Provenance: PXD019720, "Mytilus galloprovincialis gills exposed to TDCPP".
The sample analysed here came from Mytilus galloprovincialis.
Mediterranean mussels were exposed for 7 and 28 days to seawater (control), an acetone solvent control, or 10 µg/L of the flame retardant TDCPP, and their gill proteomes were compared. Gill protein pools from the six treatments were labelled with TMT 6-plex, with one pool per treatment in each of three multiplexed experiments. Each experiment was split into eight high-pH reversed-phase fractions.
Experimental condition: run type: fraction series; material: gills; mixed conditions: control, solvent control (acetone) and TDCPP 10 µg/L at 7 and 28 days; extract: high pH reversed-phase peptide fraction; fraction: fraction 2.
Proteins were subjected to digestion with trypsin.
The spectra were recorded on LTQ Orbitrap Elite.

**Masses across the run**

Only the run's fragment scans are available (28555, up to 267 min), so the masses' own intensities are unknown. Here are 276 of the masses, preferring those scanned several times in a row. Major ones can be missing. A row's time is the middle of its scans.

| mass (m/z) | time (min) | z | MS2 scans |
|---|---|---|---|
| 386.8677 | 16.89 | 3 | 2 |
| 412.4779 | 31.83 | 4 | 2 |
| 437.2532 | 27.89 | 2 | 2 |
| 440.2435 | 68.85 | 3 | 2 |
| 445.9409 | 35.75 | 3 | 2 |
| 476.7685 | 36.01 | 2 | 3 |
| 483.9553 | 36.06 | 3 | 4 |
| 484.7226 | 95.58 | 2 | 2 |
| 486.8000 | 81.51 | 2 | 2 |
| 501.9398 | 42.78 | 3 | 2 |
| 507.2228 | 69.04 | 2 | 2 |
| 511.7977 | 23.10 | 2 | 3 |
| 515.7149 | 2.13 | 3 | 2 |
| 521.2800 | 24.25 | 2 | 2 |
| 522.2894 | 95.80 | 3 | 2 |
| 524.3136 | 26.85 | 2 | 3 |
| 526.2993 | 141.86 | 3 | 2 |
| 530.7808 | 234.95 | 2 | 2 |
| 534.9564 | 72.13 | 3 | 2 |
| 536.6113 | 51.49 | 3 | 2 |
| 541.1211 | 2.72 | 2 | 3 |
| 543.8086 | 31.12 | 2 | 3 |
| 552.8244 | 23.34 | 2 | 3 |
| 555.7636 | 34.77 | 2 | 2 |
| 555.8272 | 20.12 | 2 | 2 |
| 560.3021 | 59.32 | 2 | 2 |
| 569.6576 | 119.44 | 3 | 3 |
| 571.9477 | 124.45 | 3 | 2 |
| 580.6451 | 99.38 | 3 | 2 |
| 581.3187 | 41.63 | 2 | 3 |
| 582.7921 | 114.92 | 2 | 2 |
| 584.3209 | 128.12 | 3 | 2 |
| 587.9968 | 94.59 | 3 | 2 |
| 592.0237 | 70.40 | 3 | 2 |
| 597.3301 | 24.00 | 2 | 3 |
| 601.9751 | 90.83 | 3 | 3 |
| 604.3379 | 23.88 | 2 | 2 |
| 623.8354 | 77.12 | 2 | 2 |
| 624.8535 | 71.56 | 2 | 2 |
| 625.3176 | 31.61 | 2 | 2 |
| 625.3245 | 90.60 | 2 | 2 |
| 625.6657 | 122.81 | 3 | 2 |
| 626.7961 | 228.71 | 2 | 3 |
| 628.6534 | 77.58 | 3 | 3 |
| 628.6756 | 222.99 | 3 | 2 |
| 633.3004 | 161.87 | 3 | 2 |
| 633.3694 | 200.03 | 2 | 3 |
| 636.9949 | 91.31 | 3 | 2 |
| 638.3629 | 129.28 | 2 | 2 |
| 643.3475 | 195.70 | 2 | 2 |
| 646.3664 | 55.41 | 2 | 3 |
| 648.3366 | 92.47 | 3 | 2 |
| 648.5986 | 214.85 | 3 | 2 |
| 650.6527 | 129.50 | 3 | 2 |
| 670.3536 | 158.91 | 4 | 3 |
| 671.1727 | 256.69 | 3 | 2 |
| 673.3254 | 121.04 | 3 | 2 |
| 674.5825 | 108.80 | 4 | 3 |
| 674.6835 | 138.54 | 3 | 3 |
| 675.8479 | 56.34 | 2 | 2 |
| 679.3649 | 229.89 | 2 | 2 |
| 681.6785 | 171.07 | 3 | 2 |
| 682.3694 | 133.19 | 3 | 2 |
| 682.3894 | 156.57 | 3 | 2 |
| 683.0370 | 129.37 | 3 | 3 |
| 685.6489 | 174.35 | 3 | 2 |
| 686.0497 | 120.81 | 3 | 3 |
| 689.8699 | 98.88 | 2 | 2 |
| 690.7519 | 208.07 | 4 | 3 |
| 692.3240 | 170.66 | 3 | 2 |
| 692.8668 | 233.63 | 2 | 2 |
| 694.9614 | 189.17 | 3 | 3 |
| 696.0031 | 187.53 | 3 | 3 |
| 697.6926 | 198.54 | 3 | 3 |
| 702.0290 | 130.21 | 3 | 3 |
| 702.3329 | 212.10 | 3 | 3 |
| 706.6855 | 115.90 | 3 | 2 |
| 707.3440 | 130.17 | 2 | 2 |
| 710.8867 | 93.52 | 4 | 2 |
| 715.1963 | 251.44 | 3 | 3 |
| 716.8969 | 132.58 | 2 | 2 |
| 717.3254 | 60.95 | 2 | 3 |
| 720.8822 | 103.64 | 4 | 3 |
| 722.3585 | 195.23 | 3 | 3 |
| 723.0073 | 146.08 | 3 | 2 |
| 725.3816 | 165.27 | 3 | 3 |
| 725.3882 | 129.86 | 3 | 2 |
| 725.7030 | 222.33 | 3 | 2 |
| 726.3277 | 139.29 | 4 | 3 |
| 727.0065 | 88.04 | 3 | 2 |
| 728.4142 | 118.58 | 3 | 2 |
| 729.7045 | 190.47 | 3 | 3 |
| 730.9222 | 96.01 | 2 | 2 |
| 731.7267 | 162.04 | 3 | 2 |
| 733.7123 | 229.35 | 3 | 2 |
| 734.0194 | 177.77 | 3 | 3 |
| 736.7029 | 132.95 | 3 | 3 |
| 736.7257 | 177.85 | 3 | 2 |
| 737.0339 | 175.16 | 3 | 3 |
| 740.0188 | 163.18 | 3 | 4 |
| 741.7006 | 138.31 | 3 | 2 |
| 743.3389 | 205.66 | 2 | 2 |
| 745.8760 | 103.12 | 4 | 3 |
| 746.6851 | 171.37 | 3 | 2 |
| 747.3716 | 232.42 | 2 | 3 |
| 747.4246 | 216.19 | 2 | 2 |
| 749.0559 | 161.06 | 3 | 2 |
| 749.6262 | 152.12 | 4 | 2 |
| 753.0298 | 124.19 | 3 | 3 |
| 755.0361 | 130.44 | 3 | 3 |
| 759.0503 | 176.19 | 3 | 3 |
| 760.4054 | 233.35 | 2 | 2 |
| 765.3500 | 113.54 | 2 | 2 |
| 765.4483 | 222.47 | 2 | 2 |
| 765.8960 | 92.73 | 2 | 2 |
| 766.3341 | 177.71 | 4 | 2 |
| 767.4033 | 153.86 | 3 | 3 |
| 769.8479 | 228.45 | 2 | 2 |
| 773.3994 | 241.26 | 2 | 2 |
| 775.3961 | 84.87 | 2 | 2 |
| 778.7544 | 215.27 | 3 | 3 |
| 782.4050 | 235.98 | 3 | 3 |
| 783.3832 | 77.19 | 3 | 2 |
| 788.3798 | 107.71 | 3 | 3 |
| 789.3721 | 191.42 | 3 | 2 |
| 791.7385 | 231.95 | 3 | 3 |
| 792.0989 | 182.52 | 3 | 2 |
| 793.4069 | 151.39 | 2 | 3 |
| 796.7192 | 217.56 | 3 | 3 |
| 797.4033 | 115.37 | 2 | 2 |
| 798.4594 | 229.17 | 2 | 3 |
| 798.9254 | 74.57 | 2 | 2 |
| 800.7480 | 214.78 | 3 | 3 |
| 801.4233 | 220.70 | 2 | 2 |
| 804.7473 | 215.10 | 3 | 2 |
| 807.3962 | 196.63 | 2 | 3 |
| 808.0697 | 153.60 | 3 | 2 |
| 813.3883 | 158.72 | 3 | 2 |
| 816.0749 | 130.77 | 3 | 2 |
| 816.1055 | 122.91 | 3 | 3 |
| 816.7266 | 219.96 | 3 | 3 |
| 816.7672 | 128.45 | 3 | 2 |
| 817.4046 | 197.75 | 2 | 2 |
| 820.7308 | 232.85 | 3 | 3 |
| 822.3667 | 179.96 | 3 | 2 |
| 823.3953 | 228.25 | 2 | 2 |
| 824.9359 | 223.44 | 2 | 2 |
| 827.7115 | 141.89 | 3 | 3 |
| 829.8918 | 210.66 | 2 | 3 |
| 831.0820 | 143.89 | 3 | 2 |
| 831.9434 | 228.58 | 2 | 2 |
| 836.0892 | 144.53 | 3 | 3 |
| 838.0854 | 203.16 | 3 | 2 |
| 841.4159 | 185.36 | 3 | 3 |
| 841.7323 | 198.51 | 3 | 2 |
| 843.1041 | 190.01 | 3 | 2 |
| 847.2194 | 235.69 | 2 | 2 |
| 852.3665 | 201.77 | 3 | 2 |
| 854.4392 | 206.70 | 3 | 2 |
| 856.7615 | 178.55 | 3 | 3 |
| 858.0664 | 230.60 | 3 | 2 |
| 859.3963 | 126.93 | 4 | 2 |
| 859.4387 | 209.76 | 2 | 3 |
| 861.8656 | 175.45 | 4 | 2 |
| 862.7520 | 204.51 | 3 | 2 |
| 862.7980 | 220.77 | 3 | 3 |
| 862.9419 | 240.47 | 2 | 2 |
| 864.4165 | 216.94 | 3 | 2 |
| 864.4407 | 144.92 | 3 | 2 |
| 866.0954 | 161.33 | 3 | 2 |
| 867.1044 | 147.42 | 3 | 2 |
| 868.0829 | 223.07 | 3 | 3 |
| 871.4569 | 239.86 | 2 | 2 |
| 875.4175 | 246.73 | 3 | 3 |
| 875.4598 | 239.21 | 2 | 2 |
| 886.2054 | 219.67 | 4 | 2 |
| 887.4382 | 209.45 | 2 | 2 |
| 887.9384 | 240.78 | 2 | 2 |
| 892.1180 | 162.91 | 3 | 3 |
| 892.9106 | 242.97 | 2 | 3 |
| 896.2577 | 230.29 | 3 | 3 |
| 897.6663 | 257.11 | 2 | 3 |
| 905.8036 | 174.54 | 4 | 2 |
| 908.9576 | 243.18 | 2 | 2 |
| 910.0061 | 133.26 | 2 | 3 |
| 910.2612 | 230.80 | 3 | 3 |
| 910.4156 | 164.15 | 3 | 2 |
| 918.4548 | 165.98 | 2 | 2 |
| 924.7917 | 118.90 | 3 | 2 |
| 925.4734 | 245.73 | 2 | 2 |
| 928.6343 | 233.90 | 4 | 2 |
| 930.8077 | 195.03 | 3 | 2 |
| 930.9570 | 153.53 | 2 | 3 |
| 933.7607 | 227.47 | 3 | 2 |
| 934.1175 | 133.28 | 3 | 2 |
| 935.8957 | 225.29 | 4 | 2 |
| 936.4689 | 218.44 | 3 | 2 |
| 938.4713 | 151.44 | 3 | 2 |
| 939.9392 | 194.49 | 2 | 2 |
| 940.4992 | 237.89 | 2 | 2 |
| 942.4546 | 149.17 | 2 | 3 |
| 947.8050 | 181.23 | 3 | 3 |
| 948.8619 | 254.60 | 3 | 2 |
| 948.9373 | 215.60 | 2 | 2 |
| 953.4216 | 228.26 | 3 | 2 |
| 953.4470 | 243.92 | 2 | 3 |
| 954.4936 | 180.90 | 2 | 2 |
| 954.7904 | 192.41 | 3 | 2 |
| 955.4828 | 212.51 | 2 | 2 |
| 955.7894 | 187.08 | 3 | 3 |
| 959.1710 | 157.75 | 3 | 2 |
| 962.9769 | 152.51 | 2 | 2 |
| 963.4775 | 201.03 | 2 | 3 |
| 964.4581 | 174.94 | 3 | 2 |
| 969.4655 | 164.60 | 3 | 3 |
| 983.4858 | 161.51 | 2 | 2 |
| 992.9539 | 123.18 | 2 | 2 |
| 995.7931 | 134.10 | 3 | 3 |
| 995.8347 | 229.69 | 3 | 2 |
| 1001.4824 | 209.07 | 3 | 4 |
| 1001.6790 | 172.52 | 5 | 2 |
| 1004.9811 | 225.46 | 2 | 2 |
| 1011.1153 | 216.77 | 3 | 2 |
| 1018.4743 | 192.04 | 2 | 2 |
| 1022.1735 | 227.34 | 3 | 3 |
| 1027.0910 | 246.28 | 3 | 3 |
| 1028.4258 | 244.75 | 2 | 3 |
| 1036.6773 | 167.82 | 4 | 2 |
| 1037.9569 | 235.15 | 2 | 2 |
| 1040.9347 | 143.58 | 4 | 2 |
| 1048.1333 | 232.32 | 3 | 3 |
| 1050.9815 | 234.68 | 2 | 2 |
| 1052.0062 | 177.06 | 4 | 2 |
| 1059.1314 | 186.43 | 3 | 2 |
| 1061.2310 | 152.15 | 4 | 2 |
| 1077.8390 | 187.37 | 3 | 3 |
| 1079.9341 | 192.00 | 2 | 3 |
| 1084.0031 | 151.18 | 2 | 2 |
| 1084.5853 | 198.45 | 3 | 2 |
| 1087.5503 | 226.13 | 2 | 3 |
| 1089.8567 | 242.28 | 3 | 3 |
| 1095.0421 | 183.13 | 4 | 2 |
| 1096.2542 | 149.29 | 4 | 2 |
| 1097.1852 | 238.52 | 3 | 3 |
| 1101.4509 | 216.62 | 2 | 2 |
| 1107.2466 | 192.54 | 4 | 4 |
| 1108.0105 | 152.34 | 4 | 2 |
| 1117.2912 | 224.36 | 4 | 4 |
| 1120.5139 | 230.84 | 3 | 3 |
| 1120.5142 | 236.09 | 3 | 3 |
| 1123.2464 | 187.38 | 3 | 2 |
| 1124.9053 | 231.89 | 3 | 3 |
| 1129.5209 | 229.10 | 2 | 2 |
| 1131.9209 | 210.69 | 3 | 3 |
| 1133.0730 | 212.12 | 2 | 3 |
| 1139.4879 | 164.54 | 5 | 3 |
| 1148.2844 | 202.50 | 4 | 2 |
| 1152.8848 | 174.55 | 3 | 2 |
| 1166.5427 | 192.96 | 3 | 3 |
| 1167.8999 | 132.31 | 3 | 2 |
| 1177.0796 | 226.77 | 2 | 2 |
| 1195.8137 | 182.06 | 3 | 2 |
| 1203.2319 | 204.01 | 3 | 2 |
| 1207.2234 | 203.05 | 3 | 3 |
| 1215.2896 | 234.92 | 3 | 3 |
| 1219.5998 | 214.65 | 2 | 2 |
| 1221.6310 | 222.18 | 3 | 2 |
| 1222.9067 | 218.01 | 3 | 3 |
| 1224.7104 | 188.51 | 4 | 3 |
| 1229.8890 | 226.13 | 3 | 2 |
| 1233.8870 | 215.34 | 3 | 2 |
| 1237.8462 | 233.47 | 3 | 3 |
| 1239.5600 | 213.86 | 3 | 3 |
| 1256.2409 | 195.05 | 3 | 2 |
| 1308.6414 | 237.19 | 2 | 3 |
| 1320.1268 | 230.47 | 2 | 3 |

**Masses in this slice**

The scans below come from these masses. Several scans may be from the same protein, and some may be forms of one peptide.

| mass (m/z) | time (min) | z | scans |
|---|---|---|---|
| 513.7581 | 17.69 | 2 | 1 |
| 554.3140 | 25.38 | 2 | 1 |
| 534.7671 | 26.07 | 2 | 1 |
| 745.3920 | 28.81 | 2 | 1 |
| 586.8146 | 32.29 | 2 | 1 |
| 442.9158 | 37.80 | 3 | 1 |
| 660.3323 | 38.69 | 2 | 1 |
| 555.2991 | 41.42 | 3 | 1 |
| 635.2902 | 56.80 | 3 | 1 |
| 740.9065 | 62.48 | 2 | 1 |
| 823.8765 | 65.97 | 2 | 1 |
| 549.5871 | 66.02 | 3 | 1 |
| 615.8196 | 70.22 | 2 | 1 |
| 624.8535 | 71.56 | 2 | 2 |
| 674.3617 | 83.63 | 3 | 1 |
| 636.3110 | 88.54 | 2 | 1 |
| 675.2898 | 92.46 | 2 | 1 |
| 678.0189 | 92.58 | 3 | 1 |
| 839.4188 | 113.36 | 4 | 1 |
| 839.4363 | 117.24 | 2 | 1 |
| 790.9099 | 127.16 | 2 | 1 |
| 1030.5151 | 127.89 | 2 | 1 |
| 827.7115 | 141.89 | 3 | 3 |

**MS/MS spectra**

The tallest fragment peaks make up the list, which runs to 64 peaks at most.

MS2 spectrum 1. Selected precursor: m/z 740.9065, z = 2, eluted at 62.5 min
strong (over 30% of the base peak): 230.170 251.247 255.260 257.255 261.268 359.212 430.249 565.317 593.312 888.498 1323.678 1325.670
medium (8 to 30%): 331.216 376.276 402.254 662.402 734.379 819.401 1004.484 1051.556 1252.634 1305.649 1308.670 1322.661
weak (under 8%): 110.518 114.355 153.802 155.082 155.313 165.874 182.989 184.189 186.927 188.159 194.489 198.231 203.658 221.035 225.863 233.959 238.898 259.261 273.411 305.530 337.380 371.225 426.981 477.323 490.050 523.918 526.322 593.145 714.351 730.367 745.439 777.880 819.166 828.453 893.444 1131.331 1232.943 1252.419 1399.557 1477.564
Call: [TMT6plex]-EAYPEGQTK[TMT6plex]
How sure: 98%
Protein: WD40 repeat-containing protein SMU1 (MGAL_10B051320, A0A8B6H1G0)
Assignments: intact tag = 230.170; a1+ = 331.216; b1+ = 359.212; y1+ = 376.276; a2+ = 402.254; b2+ = 430.249; y2+ = 477.323; a3+ = 565.317; b3+ = 593.312; y4+ = 662.402; b5+ = 819.401; y6+ = 888.498; b7+ = 1004.484; y7+ = 1051.556

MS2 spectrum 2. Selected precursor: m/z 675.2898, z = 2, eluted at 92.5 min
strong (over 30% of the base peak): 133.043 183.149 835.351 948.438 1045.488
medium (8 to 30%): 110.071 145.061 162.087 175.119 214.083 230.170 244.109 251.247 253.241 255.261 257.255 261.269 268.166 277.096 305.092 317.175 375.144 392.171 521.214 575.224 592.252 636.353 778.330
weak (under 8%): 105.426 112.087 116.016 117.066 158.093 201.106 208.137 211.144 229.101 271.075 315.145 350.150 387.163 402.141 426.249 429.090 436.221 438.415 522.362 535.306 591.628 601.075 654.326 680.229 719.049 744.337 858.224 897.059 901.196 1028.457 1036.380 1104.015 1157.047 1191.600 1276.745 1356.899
Call: SGC[Carbamidomethyl]PLGWAEGC[Carbamidomethyl]R
How sure: 99%
Protein: Apextrin C-terminal domain-containing protein (MGAL_10B087109, A0A8B6ECZ6)
Assignments: immonium R-NH3 = 112.087; a2+ = 117.066; immonium C(cam) = 133.043; b2+ = 145.061; y1-NH3+ = 158.093; y1+ = 175.119; internal PL-CO = 183.149; internal PL = 211.144; internal GW = 244.109; internal PLG = 268.166; a3+ = 277.096; b3+ = 305.092; internal GWA = 315.145; y3-NH3+ = 375.144; y3+ = 392.171; b4+ = 402.141; y4+ = 521.214; y5-NH3+ = 575.224; y5+ = 592.252; internal PLGWAE = 654.326; y6+ = 778.330; y7+ = 835.351; y8+ = 948.438; y9-NH3+ = 1028.457; y9+ = 1045.488

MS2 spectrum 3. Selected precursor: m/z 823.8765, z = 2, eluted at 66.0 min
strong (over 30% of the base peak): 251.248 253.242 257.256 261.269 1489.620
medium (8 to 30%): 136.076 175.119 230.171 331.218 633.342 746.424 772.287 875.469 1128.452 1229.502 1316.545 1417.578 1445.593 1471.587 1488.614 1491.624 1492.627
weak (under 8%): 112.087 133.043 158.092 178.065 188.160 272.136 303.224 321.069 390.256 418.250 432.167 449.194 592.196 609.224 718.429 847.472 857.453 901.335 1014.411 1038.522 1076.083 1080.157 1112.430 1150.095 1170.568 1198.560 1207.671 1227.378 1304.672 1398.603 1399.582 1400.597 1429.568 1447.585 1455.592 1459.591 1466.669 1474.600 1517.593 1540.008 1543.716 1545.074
Call: [TMT6plex]-TSTNLEYC[Carbamidomethyl]C[Carbamidomethyl]NR
How sure: 99%
Protein: Isoform a (AM593_03519, A0A3L5TRU1)
Assignments: immonium R-NH3 = 112.087; immonium C(cam) = 133.043; immonium Y = 136.076; y1-NH3+ = 158.092; y1+ = 175.119; intact tag = 230.171; y2-NH3+ = 272.136; a1+ = 303.224; b1+ = 331.218; a2+ = 390.256; b2+ = 418.250; y3-NH3+ = 432.167; y3+ = 449.194; y4-NH3+ = 592.196; y4+ = 609.224; b4+ = 633.342; a5+ = 718.429; b5+ = 746.424; y5+ = 772.287; a6+ = 847.472; b6-H2O+ = 857.453; b6+ = 875.469; y6+ = 901.335; y7+ = 1014.411; b7+ = 1038.522; y8+ = 1128.452; a8+ = 1170.568; b8+ = 1198.560; y9+ = 1229.502; y10+ = 1316.545

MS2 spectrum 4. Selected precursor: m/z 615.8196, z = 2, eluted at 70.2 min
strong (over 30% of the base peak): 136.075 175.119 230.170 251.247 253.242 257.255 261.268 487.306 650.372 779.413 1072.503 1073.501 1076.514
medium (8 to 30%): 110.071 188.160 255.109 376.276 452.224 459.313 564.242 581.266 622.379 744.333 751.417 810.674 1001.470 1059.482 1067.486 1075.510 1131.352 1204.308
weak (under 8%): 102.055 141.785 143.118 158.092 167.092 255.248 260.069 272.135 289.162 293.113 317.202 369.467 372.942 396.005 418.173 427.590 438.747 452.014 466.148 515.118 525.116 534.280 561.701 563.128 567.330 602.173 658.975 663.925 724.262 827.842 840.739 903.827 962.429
Call: [TMT6plex]-SGIYEYNR
How sure: 95%
Protein: Uncharacterized protein (MGAL_10B042154, A0A8B6FP06)
Assignments: immonium E = 102.055; immonium Y = 136.075; y1-NH3+ = 158.092; y1+ = 175.119; intact tag = 230.170; y2-NH3+ = 272.135; y2+ = 289.162; b1+ = 317.202; y3+ = 452.224; a3+ = 459.313; b3+ = 487.306; y4-NH3+ = 564.242; y4+ = 581.266; a4+ = 622.379; b4+ = 650.372; y5+ = 744.333; a5+ = 751.417; b5+ = 779.413

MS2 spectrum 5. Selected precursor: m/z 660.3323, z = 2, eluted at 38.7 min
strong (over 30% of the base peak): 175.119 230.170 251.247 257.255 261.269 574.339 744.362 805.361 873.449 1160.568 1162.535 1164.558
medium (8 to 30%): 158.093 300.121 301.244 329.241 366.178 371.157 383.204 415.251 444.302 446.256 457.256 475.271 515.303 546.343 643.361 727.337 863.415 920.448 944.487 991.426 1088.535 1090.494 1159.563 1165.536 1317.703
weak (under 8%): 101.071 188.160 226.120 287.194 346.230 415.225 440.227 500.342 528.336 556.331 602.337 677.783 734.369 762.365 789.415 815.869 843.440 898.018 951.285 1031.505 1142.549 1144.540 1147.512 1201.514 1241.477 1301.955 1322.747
Call: [TMT6plex]-VADSC[Carbamidomethyl]TGPQR
How sure: 99%
Protein: Vinculin (MGAL_10B058989, A0A8B6BJ49)
Assignments: immonium Q = 101.071; y1-NH3+ = 158.093; y1+ = 175.119; intact tag = 230.170; a1+ = 301.244; b1+ = 329.241; y3-NH3+ = 383.204; y4-NH3+ = 440.227; y4+ = 457.256; b3+ = 515.303; a4+ = 574.339; b4+ = 602.337; a5+ = 734.369; b5-H2O+ = 744.362; b5+ = 762.365; y7+ = 805.361; b6+ = 863.415; b7+ = 920.448; y9+ = 991.426

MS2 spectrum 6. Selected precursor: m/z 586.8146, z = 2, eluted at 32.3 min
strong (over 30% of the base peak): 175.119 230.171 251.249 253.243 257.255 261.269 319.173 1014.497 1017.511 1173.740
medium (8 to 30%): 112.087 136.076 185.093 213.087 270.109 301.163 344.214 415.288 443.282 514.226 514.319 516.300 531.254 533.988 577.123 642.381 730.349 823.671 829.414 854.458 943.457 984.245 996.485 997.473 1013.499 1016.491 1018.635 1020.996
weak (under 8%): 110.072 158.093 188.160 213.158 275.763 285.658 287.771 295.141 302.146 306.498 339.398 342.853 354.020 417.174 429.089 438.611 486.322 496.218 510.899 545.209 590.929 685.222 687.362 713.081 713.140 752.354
Call: [TMT6plex]-NVAQPDGSR
How sure: 90%
Protein: G domain-containing protein (MGAL_10B012670, A0A8B6E0T8)
Assignments: immonium R-NH3 = 112.087; y1-NH3+ = 158.093; y1+ = 175.119; intact tag = 230.171; internal PDG = 270.109; y3-H2O+ = 301.163; y3-NH3+ = 302.146; y3+ = 319.173; b1+ = 344.214; a2+ = 415.288; y4-NH3+ = 417.174; b2+ = 443.282; a3+ = 486.322; y5-NH3+ = 514.226; b3+ = 514.319; y5+ = 531.254; b4+ = 642.381; y7+ = 730.349; y8+ = 829.414; b6+ = 854.458

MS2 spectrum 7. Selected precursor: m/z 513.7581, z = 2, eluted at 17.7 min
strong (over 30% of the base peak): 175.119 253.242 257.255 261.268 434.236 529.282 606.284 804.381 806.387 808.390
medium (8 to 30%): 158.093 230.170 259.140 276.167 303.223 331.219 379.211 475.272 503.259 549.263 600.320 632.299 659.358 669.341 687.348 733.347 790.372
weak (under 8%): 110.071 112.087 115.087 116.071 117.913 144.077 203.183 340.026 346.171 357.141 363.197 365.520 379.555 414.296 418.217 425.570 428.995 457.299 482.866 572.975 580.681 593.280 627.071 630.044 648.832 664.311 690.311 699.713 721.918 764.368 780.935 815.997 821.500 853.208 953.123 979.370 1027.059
Call: [TMT6plex]-TM[Oxidation]DASTR
How sure: 99%
Protein: Omega-crystallin (MGAL_10B023521, A0A8B6GKQ4)
Assignments: immonium R-NH3 = 112.087; y1-NH3+ = 158.093; y1+ = 175.119; intact tag = 230.170; y2-NH3+ = 259.140; y2+ = 276.167; a1+ = 303.223; b1+ = 331.219; y3-NH3+ = 346.171; y3+ = 363.197; y4+ = 434.236; b3-CH4SO+ = 529.282; y5+ = 549.263; b3+ = 593.280; b4-CH4SO+ = 600.320; y6-CH4SO+ = 632.299; b4+ = 664.311; b5-CH4SO+ = 687.348; b5-H2O+ = 733.347

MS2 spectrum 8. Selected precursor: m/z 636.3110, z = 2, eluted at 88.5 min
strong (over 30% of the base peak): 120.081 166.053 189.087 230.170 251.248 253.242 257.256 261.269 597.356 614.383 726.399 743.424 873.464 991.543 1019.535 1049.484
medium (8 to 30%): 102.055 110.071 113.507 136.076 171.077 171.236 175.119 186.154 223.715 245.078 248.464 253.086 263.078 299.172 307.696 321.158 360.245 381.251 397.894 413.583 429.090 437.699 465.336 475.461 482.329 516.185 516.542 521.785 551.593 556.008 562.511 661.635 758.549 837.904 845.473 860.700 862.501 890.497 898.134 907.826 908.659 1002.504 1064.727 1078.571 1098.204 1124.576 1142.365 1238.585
Call: [TMT6plex]-RIDEFESM[Oxidation]
How sure: 99%
Protein: Radixin (MGAL_10B004859, A0A8B6D723)
Assignments: immonium E = 102.055; immonium F = 120.081; y1+ = 166.053; y2-CH4SO+ = 189.087; intact tag = 230.170; y2+ = 253.086; b2-NH3+ = 482.329; b3-NH3+ = 597.356; b3+ = 614.383; b4-NH3+ = 726.399; b4+ = 743.424; a5+ = 862.501; b5-NH3+ = 873.464; b5+ = 890.497; a6+ = 991.543; b6-NH3+ = 1002.504; b6+ = 1019.535

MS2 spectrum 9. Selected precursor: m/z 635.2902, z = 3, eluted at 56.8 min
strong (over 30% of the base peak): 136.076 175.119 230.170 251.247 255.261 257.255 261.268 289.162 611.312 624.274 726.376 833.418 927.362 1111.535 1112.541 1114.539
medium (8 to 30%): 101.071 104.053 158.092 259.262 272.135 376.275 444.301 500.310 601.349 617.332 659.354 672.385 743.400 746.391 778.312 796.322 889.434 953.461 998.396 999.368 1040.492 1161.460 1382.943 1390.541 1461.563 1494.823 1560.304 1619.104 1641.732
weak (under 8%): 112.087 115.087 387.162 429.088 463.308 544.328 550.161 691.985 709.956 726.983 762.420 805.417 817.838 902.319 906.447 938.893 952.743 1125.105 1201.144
Call: [TMT6plex]-GRGQDYAMGN[Deamidated]GYDNR
How sure: 98%
Protein: Uncharacterized protein (MGAL_10B057091, A0A8B6FCV1)
Assignments: immonium Q = 101.071; immonium M = 104.053; immonium R-NH3 = 112.087; immonium Y = 136.076; y1-NH3+ = 158.092; y1+ = 175.119; intact tag = 230.170; y2-NH3+ = 272.135; y2+ = 289.162; y3-NH3+ = 387.162; b3+ = 500.310; y5+ = 624.274; b5-NH3+ = 726.376; b5+ = 743.400; y7-H2O+ = 778.312; y7+ = 796.322; b6-NH3+ = 889.434; y8+ = 927.362; y9+ = 998.396; y10+ = 1161.460; y13+ = 1461.563

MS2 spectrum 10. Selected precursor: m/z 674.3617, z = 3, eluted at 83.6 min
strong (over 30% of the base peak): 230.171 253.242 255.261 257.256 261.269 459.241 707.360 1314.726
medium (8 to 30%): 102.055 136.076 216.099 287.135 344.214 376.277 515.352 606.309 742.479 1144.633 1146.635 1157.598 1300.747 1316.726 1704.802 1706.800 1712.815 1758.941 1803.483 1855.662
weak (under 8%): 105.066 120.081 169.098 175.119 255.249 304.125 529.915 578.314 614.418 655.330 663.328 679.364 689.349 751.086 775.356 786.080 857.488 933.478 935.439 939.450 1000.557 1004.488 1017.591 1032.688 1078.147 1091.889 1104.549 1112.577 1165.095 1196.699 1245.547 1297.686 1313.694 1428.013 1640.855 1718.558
Call: [TMT6plex]-NDFTPAEEEQVRK[TMT6plex]
How sure: 99%
Protein: S-phase kinase-associated protein 1 (MGAL_10B091000, A0A8B6F7R2)
Assignments: immonium E = 102.055; immonium F = 120.081; intact tag = 230.171; b1+ = 344.214; y1+ = 376.277; b2+ = 459.241; y2-NH3+ = 515.352; a3+ = 578.314; b3+ = 606.309; y3-NH3+ = 614.418; a4+ = 679.364; b4-H2O+ = 689.349; b4+ = 707.360; y4-NH3+ = 742.479; y6-NH3+ = 1000.557; b7+ = 1004.488; y6+ = 1017.591; y7+ = 1146.635; b9-NH3+ = 1245.547; y9-NH3+ = 1297.686; y9+ = 1314.726

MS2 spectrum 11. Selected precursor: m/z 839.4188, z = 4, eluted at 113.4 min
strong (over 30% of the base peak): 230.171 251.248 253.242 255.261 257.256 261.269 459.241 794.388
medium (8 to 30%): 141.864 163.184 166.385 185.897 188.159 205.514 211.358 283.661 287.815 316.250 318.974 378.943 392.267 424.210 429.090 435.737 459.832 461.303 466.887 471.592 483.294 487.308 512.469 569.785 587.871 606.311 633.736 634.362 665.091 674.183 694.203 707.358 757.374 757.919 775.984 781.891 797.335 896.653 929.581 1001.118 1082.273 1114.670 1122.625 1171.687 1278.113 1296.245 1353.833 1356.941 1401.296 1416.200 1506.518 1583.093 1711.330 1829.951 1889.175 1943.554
Against scan 10, this peptide measures about 1333.58 Da heavier. Recurring here: that scan's b2+, b3+ and b4+.
Call: [TMT6plex]-NDFTPAEEEQVRK[TMT6plex]ENEWC[Carbamidomethyl]EEK[TMT6plex]
How sure: 90%
Protein: S-phase kinase-associated protein 1 (MGAL_10B091000, A0A8B6F7R2)
Assignments: intact tag = 230.171; b2+ = 459.241; y2-H2O+ = 487.308; b3+ = 606.311; y3+ = 634.362; b4+ = 707.358; y4+ = 794.388

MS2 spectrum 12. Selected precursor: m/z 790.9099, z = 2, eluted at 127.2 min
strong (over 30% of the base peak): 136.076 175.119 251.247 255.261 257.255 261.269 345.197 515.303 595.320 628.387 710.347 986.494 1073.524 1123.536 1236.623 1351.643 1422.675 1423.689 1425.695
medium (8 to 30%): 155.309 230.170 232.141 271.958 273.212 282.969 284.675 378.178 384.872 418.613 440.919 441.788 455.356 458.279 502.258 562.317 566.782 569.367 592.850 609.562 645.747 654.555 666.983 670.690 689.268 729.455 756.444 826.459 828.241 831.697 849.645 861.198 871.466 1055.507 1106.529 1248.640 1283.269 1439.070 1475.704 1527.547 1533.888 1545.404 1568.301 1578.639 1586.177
Call: [TMT6plex]-DLGLQDDSLYGR
How sure: 99%
Protein: Dynein heavy chain, axonemal (MGAL_10B017921, A0A8B6F8K2)
Assignments: immonium Y = 136.076; y1+ = 175.119; intact tag = 230.170; y2+ = 232.141; b1+ = 345.197; y3-NH3+ = 378.178; b2+ = 458.279; b3+ = 515.303; y5+ = 595.320; b4+ = 628.387; y6+ = 710.347; b5+ = 756.444; b6+ = 871.466; b7+ = 986.494; b8+ = 1073.524; y10+ = 1123.536; y11+ = 1236.623

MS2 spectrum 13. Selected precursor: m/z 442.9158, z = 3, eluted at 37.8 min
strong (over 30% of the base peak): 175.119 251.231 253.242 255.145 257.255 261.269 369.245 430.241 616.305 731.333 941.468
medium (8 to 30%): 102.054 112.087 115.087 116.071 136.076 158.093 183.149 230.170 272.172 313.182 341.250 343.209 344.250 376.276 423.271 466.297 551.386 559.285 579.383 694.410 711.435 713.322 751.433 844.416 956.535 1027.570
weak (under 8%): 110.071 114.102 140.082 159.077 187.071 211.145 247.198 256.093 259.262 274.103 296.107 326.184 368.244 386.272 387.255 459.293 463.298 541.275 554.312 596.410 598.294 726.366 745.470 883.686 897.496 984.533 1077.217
Call: [TMT6plex]-RPLDGESAPR
How sure: 99%
Protein: Uncharacterized protein (MGAL_10B042154, A0A8B6FP06)
Assignments: immonium E = 102.054; immonium R-NH3 = 112.087; y1-NH3+ = 158.093; internal SA = 159.077; y1+ = 175.119; internal PL-CO = 183.149; internal GE = 187.071; internal PL = 211.145; intact tag = 230.170; y2-NH3+ = 255.145; internal GES-H2O = 256.093; y2+ = 272.172; internal GES = 274.103; y3-NH3+ = 326.184; y3+ = 343.209; b1+ = 386.272; y4+ = 430.241; b2-NH3+ = 466.297; y5-H2O+ = 541.275; y5+ = 559.285; b3-NH3+ = 579.383; b3+ = 596.410; y6-H2O+ = 598.294; y6+ = 616.305; b4-NH3+ = 694.410; b4+ = 711.435; y7-H2O+ = 713.322; y7+ = 731.333; b5-NH3+ = 751.433; y8+ = 844.416; b6+ = 897.496; y9+ = 941.468; a7+ = 956.535; b7+ = 984.533

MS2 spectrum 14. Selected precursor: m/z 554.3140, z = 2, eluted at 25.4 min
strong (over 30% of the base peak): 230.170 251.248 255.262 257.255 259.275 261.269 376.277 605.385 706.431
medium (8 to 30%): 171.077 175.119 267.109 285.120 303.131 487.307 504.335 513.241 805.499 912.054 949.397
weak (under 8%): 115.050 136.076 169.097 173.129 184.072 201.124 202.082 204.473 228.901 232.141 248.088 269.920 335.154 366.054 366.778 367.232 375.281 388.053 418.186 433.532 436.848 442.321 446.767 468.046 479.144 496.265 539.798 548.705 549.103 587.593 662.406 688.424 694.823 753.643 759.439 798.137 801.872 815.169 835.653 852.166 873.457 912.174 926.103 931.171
Call: GGSTVTTQK[TMT6plex]
How sure: 99%
Protein: Ubiquinol-cytochrome c reductase core subunit 2 (MGAL_10B022994, A0A8B6BL03)
Assignments: b2+ = 115.050; b3-H2O+ = 184.072; b3+ = 202.082; intact tag = 230.170; b4-H2O+ = 285.120; b4+ = 303.131; y1+ = 376.277; y2-NH3+ = 487.307; y2+ = 504.335; y3+ = 605.385; y4-H2O+ = 688.424; y4+ = 706.431; y5+ = 805.499

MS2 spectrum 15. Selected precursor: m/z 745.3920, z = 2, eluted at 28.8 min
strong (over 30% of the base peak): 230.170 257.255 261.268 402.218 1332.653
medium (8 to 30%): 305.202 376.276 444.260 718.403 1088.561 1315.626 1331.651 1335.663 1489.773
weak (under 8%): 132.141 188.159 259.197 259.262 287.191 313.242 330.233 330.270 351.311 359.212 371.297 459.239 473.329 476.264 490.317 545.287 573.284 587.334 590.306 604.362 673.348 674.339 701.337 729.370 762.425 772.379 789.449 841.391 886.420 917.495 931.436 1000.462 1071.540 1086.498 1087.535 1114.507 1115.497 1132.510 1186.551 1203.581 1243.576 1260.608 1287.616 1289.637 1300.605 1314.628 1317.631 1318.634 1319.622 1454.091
Call: [TMT6plex]-GN[Deamidated]GNQANNNK[TMT6plex]
How sure: 99%
Protein: Uncharacterized protein (MGAL_10B012054, A0A8B6F1R7)
Assignments: intact tag = 230.170; a1+ = 259.197; b1+ = 287.191; y1+ = 376.276; b2+ = 402.218; b3+ = 459.239; y2+ = 490.317; a4+ = 545.287; b4+ = 573.284; y3-NH3+ = 587.334; y3+ = 604.362; a5+ = 673.348; b5+ = 701.337; y4+ = 718.403; b6+ = 772.379; y5+ = 789.449; b7+ = 886.420; y6+ = 917.495; b8+ = 1000.462; y8-NH3+ = 1071.540; y8+ = 1088.561; b9+ = 1114.507; y9+ = 1203.581; prec+ = 1489.773

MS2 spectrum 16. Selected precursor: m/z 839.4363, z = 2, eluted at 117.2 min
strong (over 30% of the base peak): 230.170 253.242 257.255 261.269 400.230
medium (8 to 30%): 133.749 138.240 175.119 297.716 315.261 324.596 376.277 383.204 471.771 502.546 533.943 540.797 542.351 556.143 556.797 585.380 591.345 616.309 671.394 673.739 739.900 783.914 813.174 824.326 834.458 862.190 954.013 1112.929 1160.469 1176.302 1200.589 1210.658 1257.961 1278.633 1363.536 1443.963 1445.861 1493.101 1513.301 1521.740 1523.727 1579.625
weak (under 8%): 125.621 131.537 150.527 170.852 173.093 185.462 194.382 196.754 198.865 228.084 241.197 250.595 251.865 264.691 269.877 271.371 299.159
Call: [TMT6plex]-LAQEYIDTDPAGR
How sure: 99%
Protein: Advillin (MGAL_10B091153, A0A8B6C2D1)
Assignments: y1+ = 175.119; intact tag = 230.170; a1+ = 315.261; y4-NH3+ = 383.204; y4+ = 400.230; b3+ = 542.351; y6+ = 616.309; b4+ = 671.394; b5+ = 834.458; b9+ = 1278.633

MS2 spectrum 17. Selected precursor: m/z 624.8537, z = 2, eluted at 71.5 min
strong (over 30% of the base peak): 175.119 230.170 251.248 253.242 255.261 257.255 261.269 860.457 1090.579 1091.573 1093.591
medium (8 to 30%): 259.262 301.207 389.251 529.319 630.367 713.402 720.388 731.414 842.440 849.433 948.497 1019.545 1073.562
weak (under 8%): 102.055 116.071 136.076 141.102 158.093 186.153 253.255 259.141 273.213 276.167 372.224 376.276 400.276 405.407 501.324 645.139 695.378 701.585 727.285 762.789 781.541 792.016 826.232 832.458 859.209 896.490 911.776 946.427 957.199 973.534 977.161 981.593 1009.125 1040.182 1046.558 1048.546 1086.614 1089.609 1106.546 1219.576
Call: [TMT6plex]-AVETTELTR
How sure: 99%
Protein: Ubiquitin carboxyl-terminal hydrolase 47 (MGAL_10B087669, A0A8B6CI02)
Assignments: immonium E = 102.055; y1-NH3+ = 158.093; y1+ = 175.119; intact tag = 230.170; y2-NH3+ = 259.141; a1+ = 273.213; y2+ = 276.167; b1+ = 301.207; y3-NH3+ = 372.224; y3+ = 389.251; b2+ = 400.276; a3+ = 501.324; b3+ = 529.319; b4+ = 630.367; b5-H2O+ = 713.402; y6+ = 720.388; b5+ = 731.414; a6+ = 832.458; b6-H2O+ = 842.440; y7+ = 849.433; b6+ = 860.457; y8+ = 948.497; b7+ = 973.534

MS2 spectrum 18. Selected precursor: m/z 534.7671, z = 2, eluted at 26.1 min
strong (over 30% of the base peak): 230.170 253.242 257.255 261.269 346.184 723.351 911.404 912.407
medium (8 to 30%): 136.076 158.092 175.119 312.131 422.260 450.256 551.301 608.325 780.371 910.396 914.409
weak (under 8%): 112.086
Call: [TMT6plex]-GYTGDGNR
How sure: 99%
Protein: Uncharacterized protein (MGAL_10B091645, A0A8B6GPV5)
Assignments: immonium R-NH3 = 112.086; immonium Y = 136.076; y1-NH3+ = 158.092; y1+ = 175.119; intact tag = 230.170; y3+ = 346.184; a2+ = 422.260; b2+ = 450.256; b3+ = 551.301; b4+ = 608.325; b5+ = 723.351; b6+ = 780.371

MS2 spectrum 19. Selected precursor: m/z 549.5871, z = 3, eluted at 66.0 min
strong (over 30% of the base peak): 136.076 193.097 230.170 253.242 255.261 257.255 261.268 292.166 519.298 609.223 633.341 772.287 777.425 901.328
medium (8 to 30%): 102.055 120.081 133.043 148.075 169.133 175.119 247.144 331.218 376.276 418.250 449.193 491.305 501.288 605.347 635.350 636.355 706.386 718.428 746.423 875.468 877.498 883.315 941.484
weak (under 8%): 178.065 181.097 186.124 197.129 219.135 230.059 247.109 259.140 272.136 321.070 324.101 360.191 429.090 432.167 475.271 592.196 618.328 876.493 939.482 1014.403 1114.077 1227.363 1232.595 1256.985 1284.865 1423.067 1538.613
The same neutral mass as scan 3, at another charge and at about the same time. The peaks in common include that scan's b4+, b5+, b6+, y1+, y3+, y4+, y5+ and y6+.
Call: [TMT6plex]-TSTNLEYC[Carbamidomethyl]C[Carbamidomethyl]NR
How sure: 99%
Protein: Isoform a (AM593_03519, A0A3L5TRU1)
Assignments: immonium E = 102.055; immonium C(cam) = 133.043; immonium Y = 136.076; y1+ = 175.119; intact tag = 230.170; y2-NH3+ = 272.136; b1+ = 331.218; b2+ = 418.250; y3-NH3+ = 432.167; y3+ = 449.193; a3+ = 491.305; b3-H2O+ = 501.288; b3+ = 519.298; y4-NH3+ = 592.196; a4+ = 605.347; y4+ = 609.223; b4+ = 633.341; a5+ = 718.428; b5+ = 746.423; y5+ = 772.287; b6+ = 875.468; y6-H2O+ = 883.315; y6+ = 901.328

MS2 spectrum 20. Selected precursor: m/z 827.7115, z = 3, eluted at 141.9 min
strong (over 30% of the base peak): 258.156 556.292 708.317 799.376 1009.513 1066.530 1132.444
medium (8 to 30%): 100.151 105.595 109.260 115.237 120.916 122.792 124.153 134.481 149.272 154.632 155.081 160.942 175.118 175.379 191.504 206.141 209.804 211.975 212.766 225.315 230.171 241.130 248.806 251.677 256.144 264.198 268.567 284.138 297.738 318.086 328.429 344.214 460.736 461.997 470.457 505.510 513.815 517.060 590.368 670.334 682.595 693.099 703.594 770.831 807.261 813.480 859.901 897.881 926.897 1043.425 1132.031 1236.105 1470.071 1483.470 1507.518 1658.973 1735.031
Call: [TMT6plex]-NPDNEPLGPWC[Carbamidomethyl]YTTDSETR
How sure: 98%
Protein: Kringle domain-containing protein (MGAL_10B077923, A0A8B6EPS3)
Assignments: y1+ = 175.118; intact tag = 230.171; y2-H2O+ = 258.156; b1+ = 344.214; b3+ = 556.292; b4+ = 670.334; y6+ = 708.317; b5+ = 799.376; y15-NH3++ = 897.881; b7+ = 1009.513; b8+ = 1066.530; y9+ = 1132.444

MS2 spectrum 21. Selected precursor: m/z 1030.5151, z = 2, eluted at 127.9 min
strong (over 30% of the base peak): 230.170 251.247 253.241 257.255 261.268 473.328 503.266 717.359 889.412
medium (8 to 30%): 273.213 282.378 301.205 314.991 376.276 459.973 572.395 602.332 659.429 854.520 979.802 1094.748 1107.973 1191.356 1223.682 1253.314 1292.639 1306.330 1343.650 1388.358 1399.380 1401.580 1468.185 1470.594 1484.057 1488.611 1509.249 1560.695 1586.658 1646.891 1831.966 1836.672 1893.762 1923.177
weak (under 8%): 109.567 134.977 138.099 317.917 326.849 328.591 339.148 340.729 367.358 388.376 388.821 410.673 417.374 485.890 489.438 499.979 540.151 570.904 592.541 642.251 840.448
Call: [TMT6plex]-ASDVN[Deamidated]GDFSYDSVPK[TMT6plex]
How sure: 99%
Protein: Advillin (MGAL_10B091153, A0A8B6C2D1)
Assignments: intact tag = 230.170; a1+ = 273.213; b1+ = 301.205; y1+ = 376.276; y2+ = 473.328; b3+ = 503.266; y3+ = 572.395; b4+ = 602.332; y4+ = 659.429; b5+ = 717.359; b7+ = 889.412; y10+ = 1343.650; b11+ = 1401.580; b12-H2O+ = 1470.594; b12+ = 1488.611

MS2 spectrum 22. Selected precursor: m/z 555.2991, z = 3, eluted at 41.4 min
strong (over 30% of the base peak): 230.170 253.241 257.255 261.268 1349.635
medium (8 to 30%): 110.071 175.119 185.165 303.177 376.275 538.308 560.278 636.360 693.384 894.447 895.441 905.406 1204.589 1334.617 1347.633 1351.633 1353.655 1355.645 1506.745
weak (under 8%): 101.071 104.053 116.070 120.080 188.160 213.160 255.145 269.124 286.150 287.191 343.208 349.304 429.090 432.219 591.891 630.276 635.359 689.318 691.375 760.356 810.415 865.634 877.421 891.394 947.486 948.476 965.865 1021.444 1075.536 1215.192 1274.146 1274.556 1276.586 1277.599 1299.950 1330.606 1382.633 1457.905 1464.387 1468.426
Call: [TMT6plex]-GK[TMT6plex]EMAEQEQR
How sure: 90%
Protein: Radixin (MGAL_10B004859, A0A8B6D723)
Assignments: immonium Q = 101.071; immonium M = 104.053; y1+ = 175.119; intact tag = 230.170; y2-NH3+ = 286.150; b1+ = 287.191; y2+ = 303.177; y3+ = 432.219; y4+ = 560.278; y5+ = 689.318; y6+ = 760.356; y7+ = 891.394

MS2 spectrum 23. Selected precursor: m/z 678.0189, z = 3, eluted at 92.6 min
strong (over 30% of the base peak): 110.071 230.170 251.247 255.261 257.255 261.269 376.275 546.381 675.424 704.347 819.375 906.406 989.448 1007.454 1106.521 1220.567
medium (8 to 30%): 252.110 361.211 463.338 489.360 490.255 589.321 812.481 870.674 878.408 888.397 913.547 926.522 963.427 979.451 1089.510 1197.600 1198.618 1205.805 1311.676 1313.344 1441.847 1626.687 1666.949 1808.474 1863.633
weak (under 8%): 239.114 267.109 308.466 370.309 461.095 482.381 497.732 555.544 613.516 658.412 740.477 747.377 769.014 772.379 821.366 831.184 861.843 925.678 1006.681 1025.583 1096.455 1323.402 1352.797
Call: [TMT6plex]-MEVDDSTVNHEGIK[TMT6plex]
How sure: 99%
Protein: 26S proteasome regulatory subunit T6 (MGAL_10B071667, A0A8B6D762)
Assignments: immonium H = 110.071; intact tag = 230.170; internal HE-CO = 239.114; internal NH = 252.110; internal HE = 267.109; b1+ = 361.211; y1+ = 376.275; y2+ = 489.360; b2+ = 490.255; y3+ = 546.381; b3+ = 589.321; y4+ = 675.424; b4+ = 704.347; y5+ = 812.481; b5+ = 819.375; a6+ = 878.408; b6-H2O+ = 888.397; b6+ = 906.406; y6+ = 926.522; b7-H2O+ = 989.448; b7+ = 1007.454; b8+ = 1106.521; b9+ = 1220.567; y10-NH3+ = 1311.676

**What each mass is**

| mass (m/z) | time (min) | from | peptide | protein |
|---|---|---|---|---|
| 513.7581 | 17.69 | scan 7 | [TMT6plex]-TM[Oxidation]DASTR | Omega-crystallin (A0A8B6GKQ4) |
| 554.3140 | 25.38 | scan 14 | GGSTVTTQK[TMT6plex] | Ubiquinol-cytochrome c reductase core subunit 2 (A0A8B6BL03) |
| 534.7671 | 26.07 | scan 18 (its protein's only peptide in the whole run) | [TMT6plex]-GYTGDGNR | Uncharacterized protein (A0A8B6GPV5) (rests on one peptide) |
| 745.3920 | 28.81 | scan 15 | [TMT6plex]-GN[Deamidated]GNQANNNK[TMT6plex] | Uncharacterized protein (A0A8B6F1R7) |
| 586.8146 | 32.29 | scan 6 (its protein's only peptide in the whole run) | [TMT6plex]-NVAQPDGSR | G domain-containing protein (A0A8B6E0T8) (rests on one peptide) |
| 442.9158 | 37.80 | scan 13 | [TMT6plex]-RPLDGESAPR | Uncharacterized protein (A0A8B6FP06) |
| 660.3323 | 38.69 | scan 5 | [TMT6plex]-VADSC[Carbamidomethyl]TGPQR | Vinculin (A0A8B6BJ49) |
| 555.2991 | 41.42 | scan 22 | [TMT6plex]-GK[TMT6plex]EMAEQEQR | Radixin (A0A8B6D723) |
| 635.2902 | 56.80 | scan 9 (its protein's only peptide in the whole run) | [TMT6plex]-GRGQDYAMGN[Deamidated]GYDNR | Uncharacterized protein (A0A8B6FCV1) (rests on one peptide) |
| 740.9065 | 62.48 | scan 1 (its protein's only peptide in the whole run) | [TMT6plex]-EAYPEGQTK[TMT6plex] | WD40 repeat-containing protein SMU1 (A0A8B6H1G0) (rests on one peptide) |
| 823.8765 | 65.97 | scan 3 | [TMT6plex]-TSTNLEYC[Carbamidomethyl]C[Carbamidomethyl]NR | Isoform a (A0A3L5TRU1) |
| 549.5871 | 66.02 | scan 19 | [TMT6plex]-TSTNLEYC[Carbamidomethyl]C[Carbamidomethyl]NR | Isoform a (A0A3L5TRU1) |
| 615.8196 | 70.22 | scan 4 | [TMT6plex]-SGIYEYNR | Uncharacterized protein (A0A8B6FP06) |
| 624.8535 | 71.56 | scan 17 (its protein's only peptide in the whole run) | [TMT6plex]-AVETTELTR | Ubiquitin carboxyl-terminal hydrolase 47 (A0A8B6CI02) (rests on one peptide) |
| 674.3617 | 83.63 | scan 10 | [TMT6plex]-NDFTPAEEEQVRK[TMT6plex] | S-phase kinase-associated protein 1 (A0A8B6F7R2) |
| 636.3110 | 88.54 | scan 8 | [TMT6plex]-RIDEFESM[Oxidation] | Radixin (A0A8B6D723) |
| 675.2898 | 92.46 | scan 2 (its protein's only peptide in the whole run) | SGC[Carbamidomethyl]PLGWAEGC[Carbamidomethyl]R | Apextrin C-terminal domain-containing protein (A0A8B6ECZ6) (rests on one peptide) |
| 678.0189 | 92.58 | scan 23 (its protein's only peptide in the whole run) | [TMT6plex]-MEVDDSTVNHEGIK[TMT6plex] | 26S proteasome regulatory subunit T6 (A0A8B6D762) (rests on one peptide) |
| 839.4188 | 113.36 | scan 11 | [TMT6plex]-NDFTPAEEEQVRK[TMT6plex]ENEWC[Carbamidomethyl]EEK[TMT6plex] | S-phase kinase-associated protein 1 (A0A8B6F7R2) |
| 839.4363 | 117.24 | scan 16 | [TMT6plex]-LAQEYIDTDPAGR | Advillin (A0A8B6C2D1) |
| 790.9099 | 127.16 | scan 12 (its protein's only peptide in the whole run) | [TMT6plex]-DLGLQDDSLYGR | Dynein heavy chain, axonemal (A0A8B6F8K2) (rests on one peptide) |
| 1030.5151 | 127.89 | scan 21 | [TMT6plex]-ASDVN[Deamidated]GDFSYDSVPK[TMT6plex] | Advillin (A0A8B6C2D1) |
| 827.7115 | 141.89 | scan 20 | [TMT6plex]-NPDNEPLGPWC[Carbamidomethyl]YTTDSETR | Kringle domain-containing protein (A0A8B6EPS3) |

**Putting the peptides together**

- Scans 4 and 13: 2 peptides of Uncharacterized protein (MGAL_10B042154, A0A8B6FP06). These scans cover residues 429-438 and 447-454 of its 617 residues.
- Scans 8 and 22: 2 peptides of Radixin (MGAL_10B004859, A0A8B6D723). These scans cover residues 368-377 and 611-618 of its 618 residues.
- Scans 10 and 11: 2 peptides of S-phase kinase-associated protein 1 (MGAL_10B091000, A0A8B6F7R2). These scans cover residues 142-162 of its 162 residues.
- Scans 16 and 21: 2 peptides of Advillin (MGAL_10B091153, A0A8B6C2D1). These scans cover residues 699-711 and 766-780 of its 808 residues.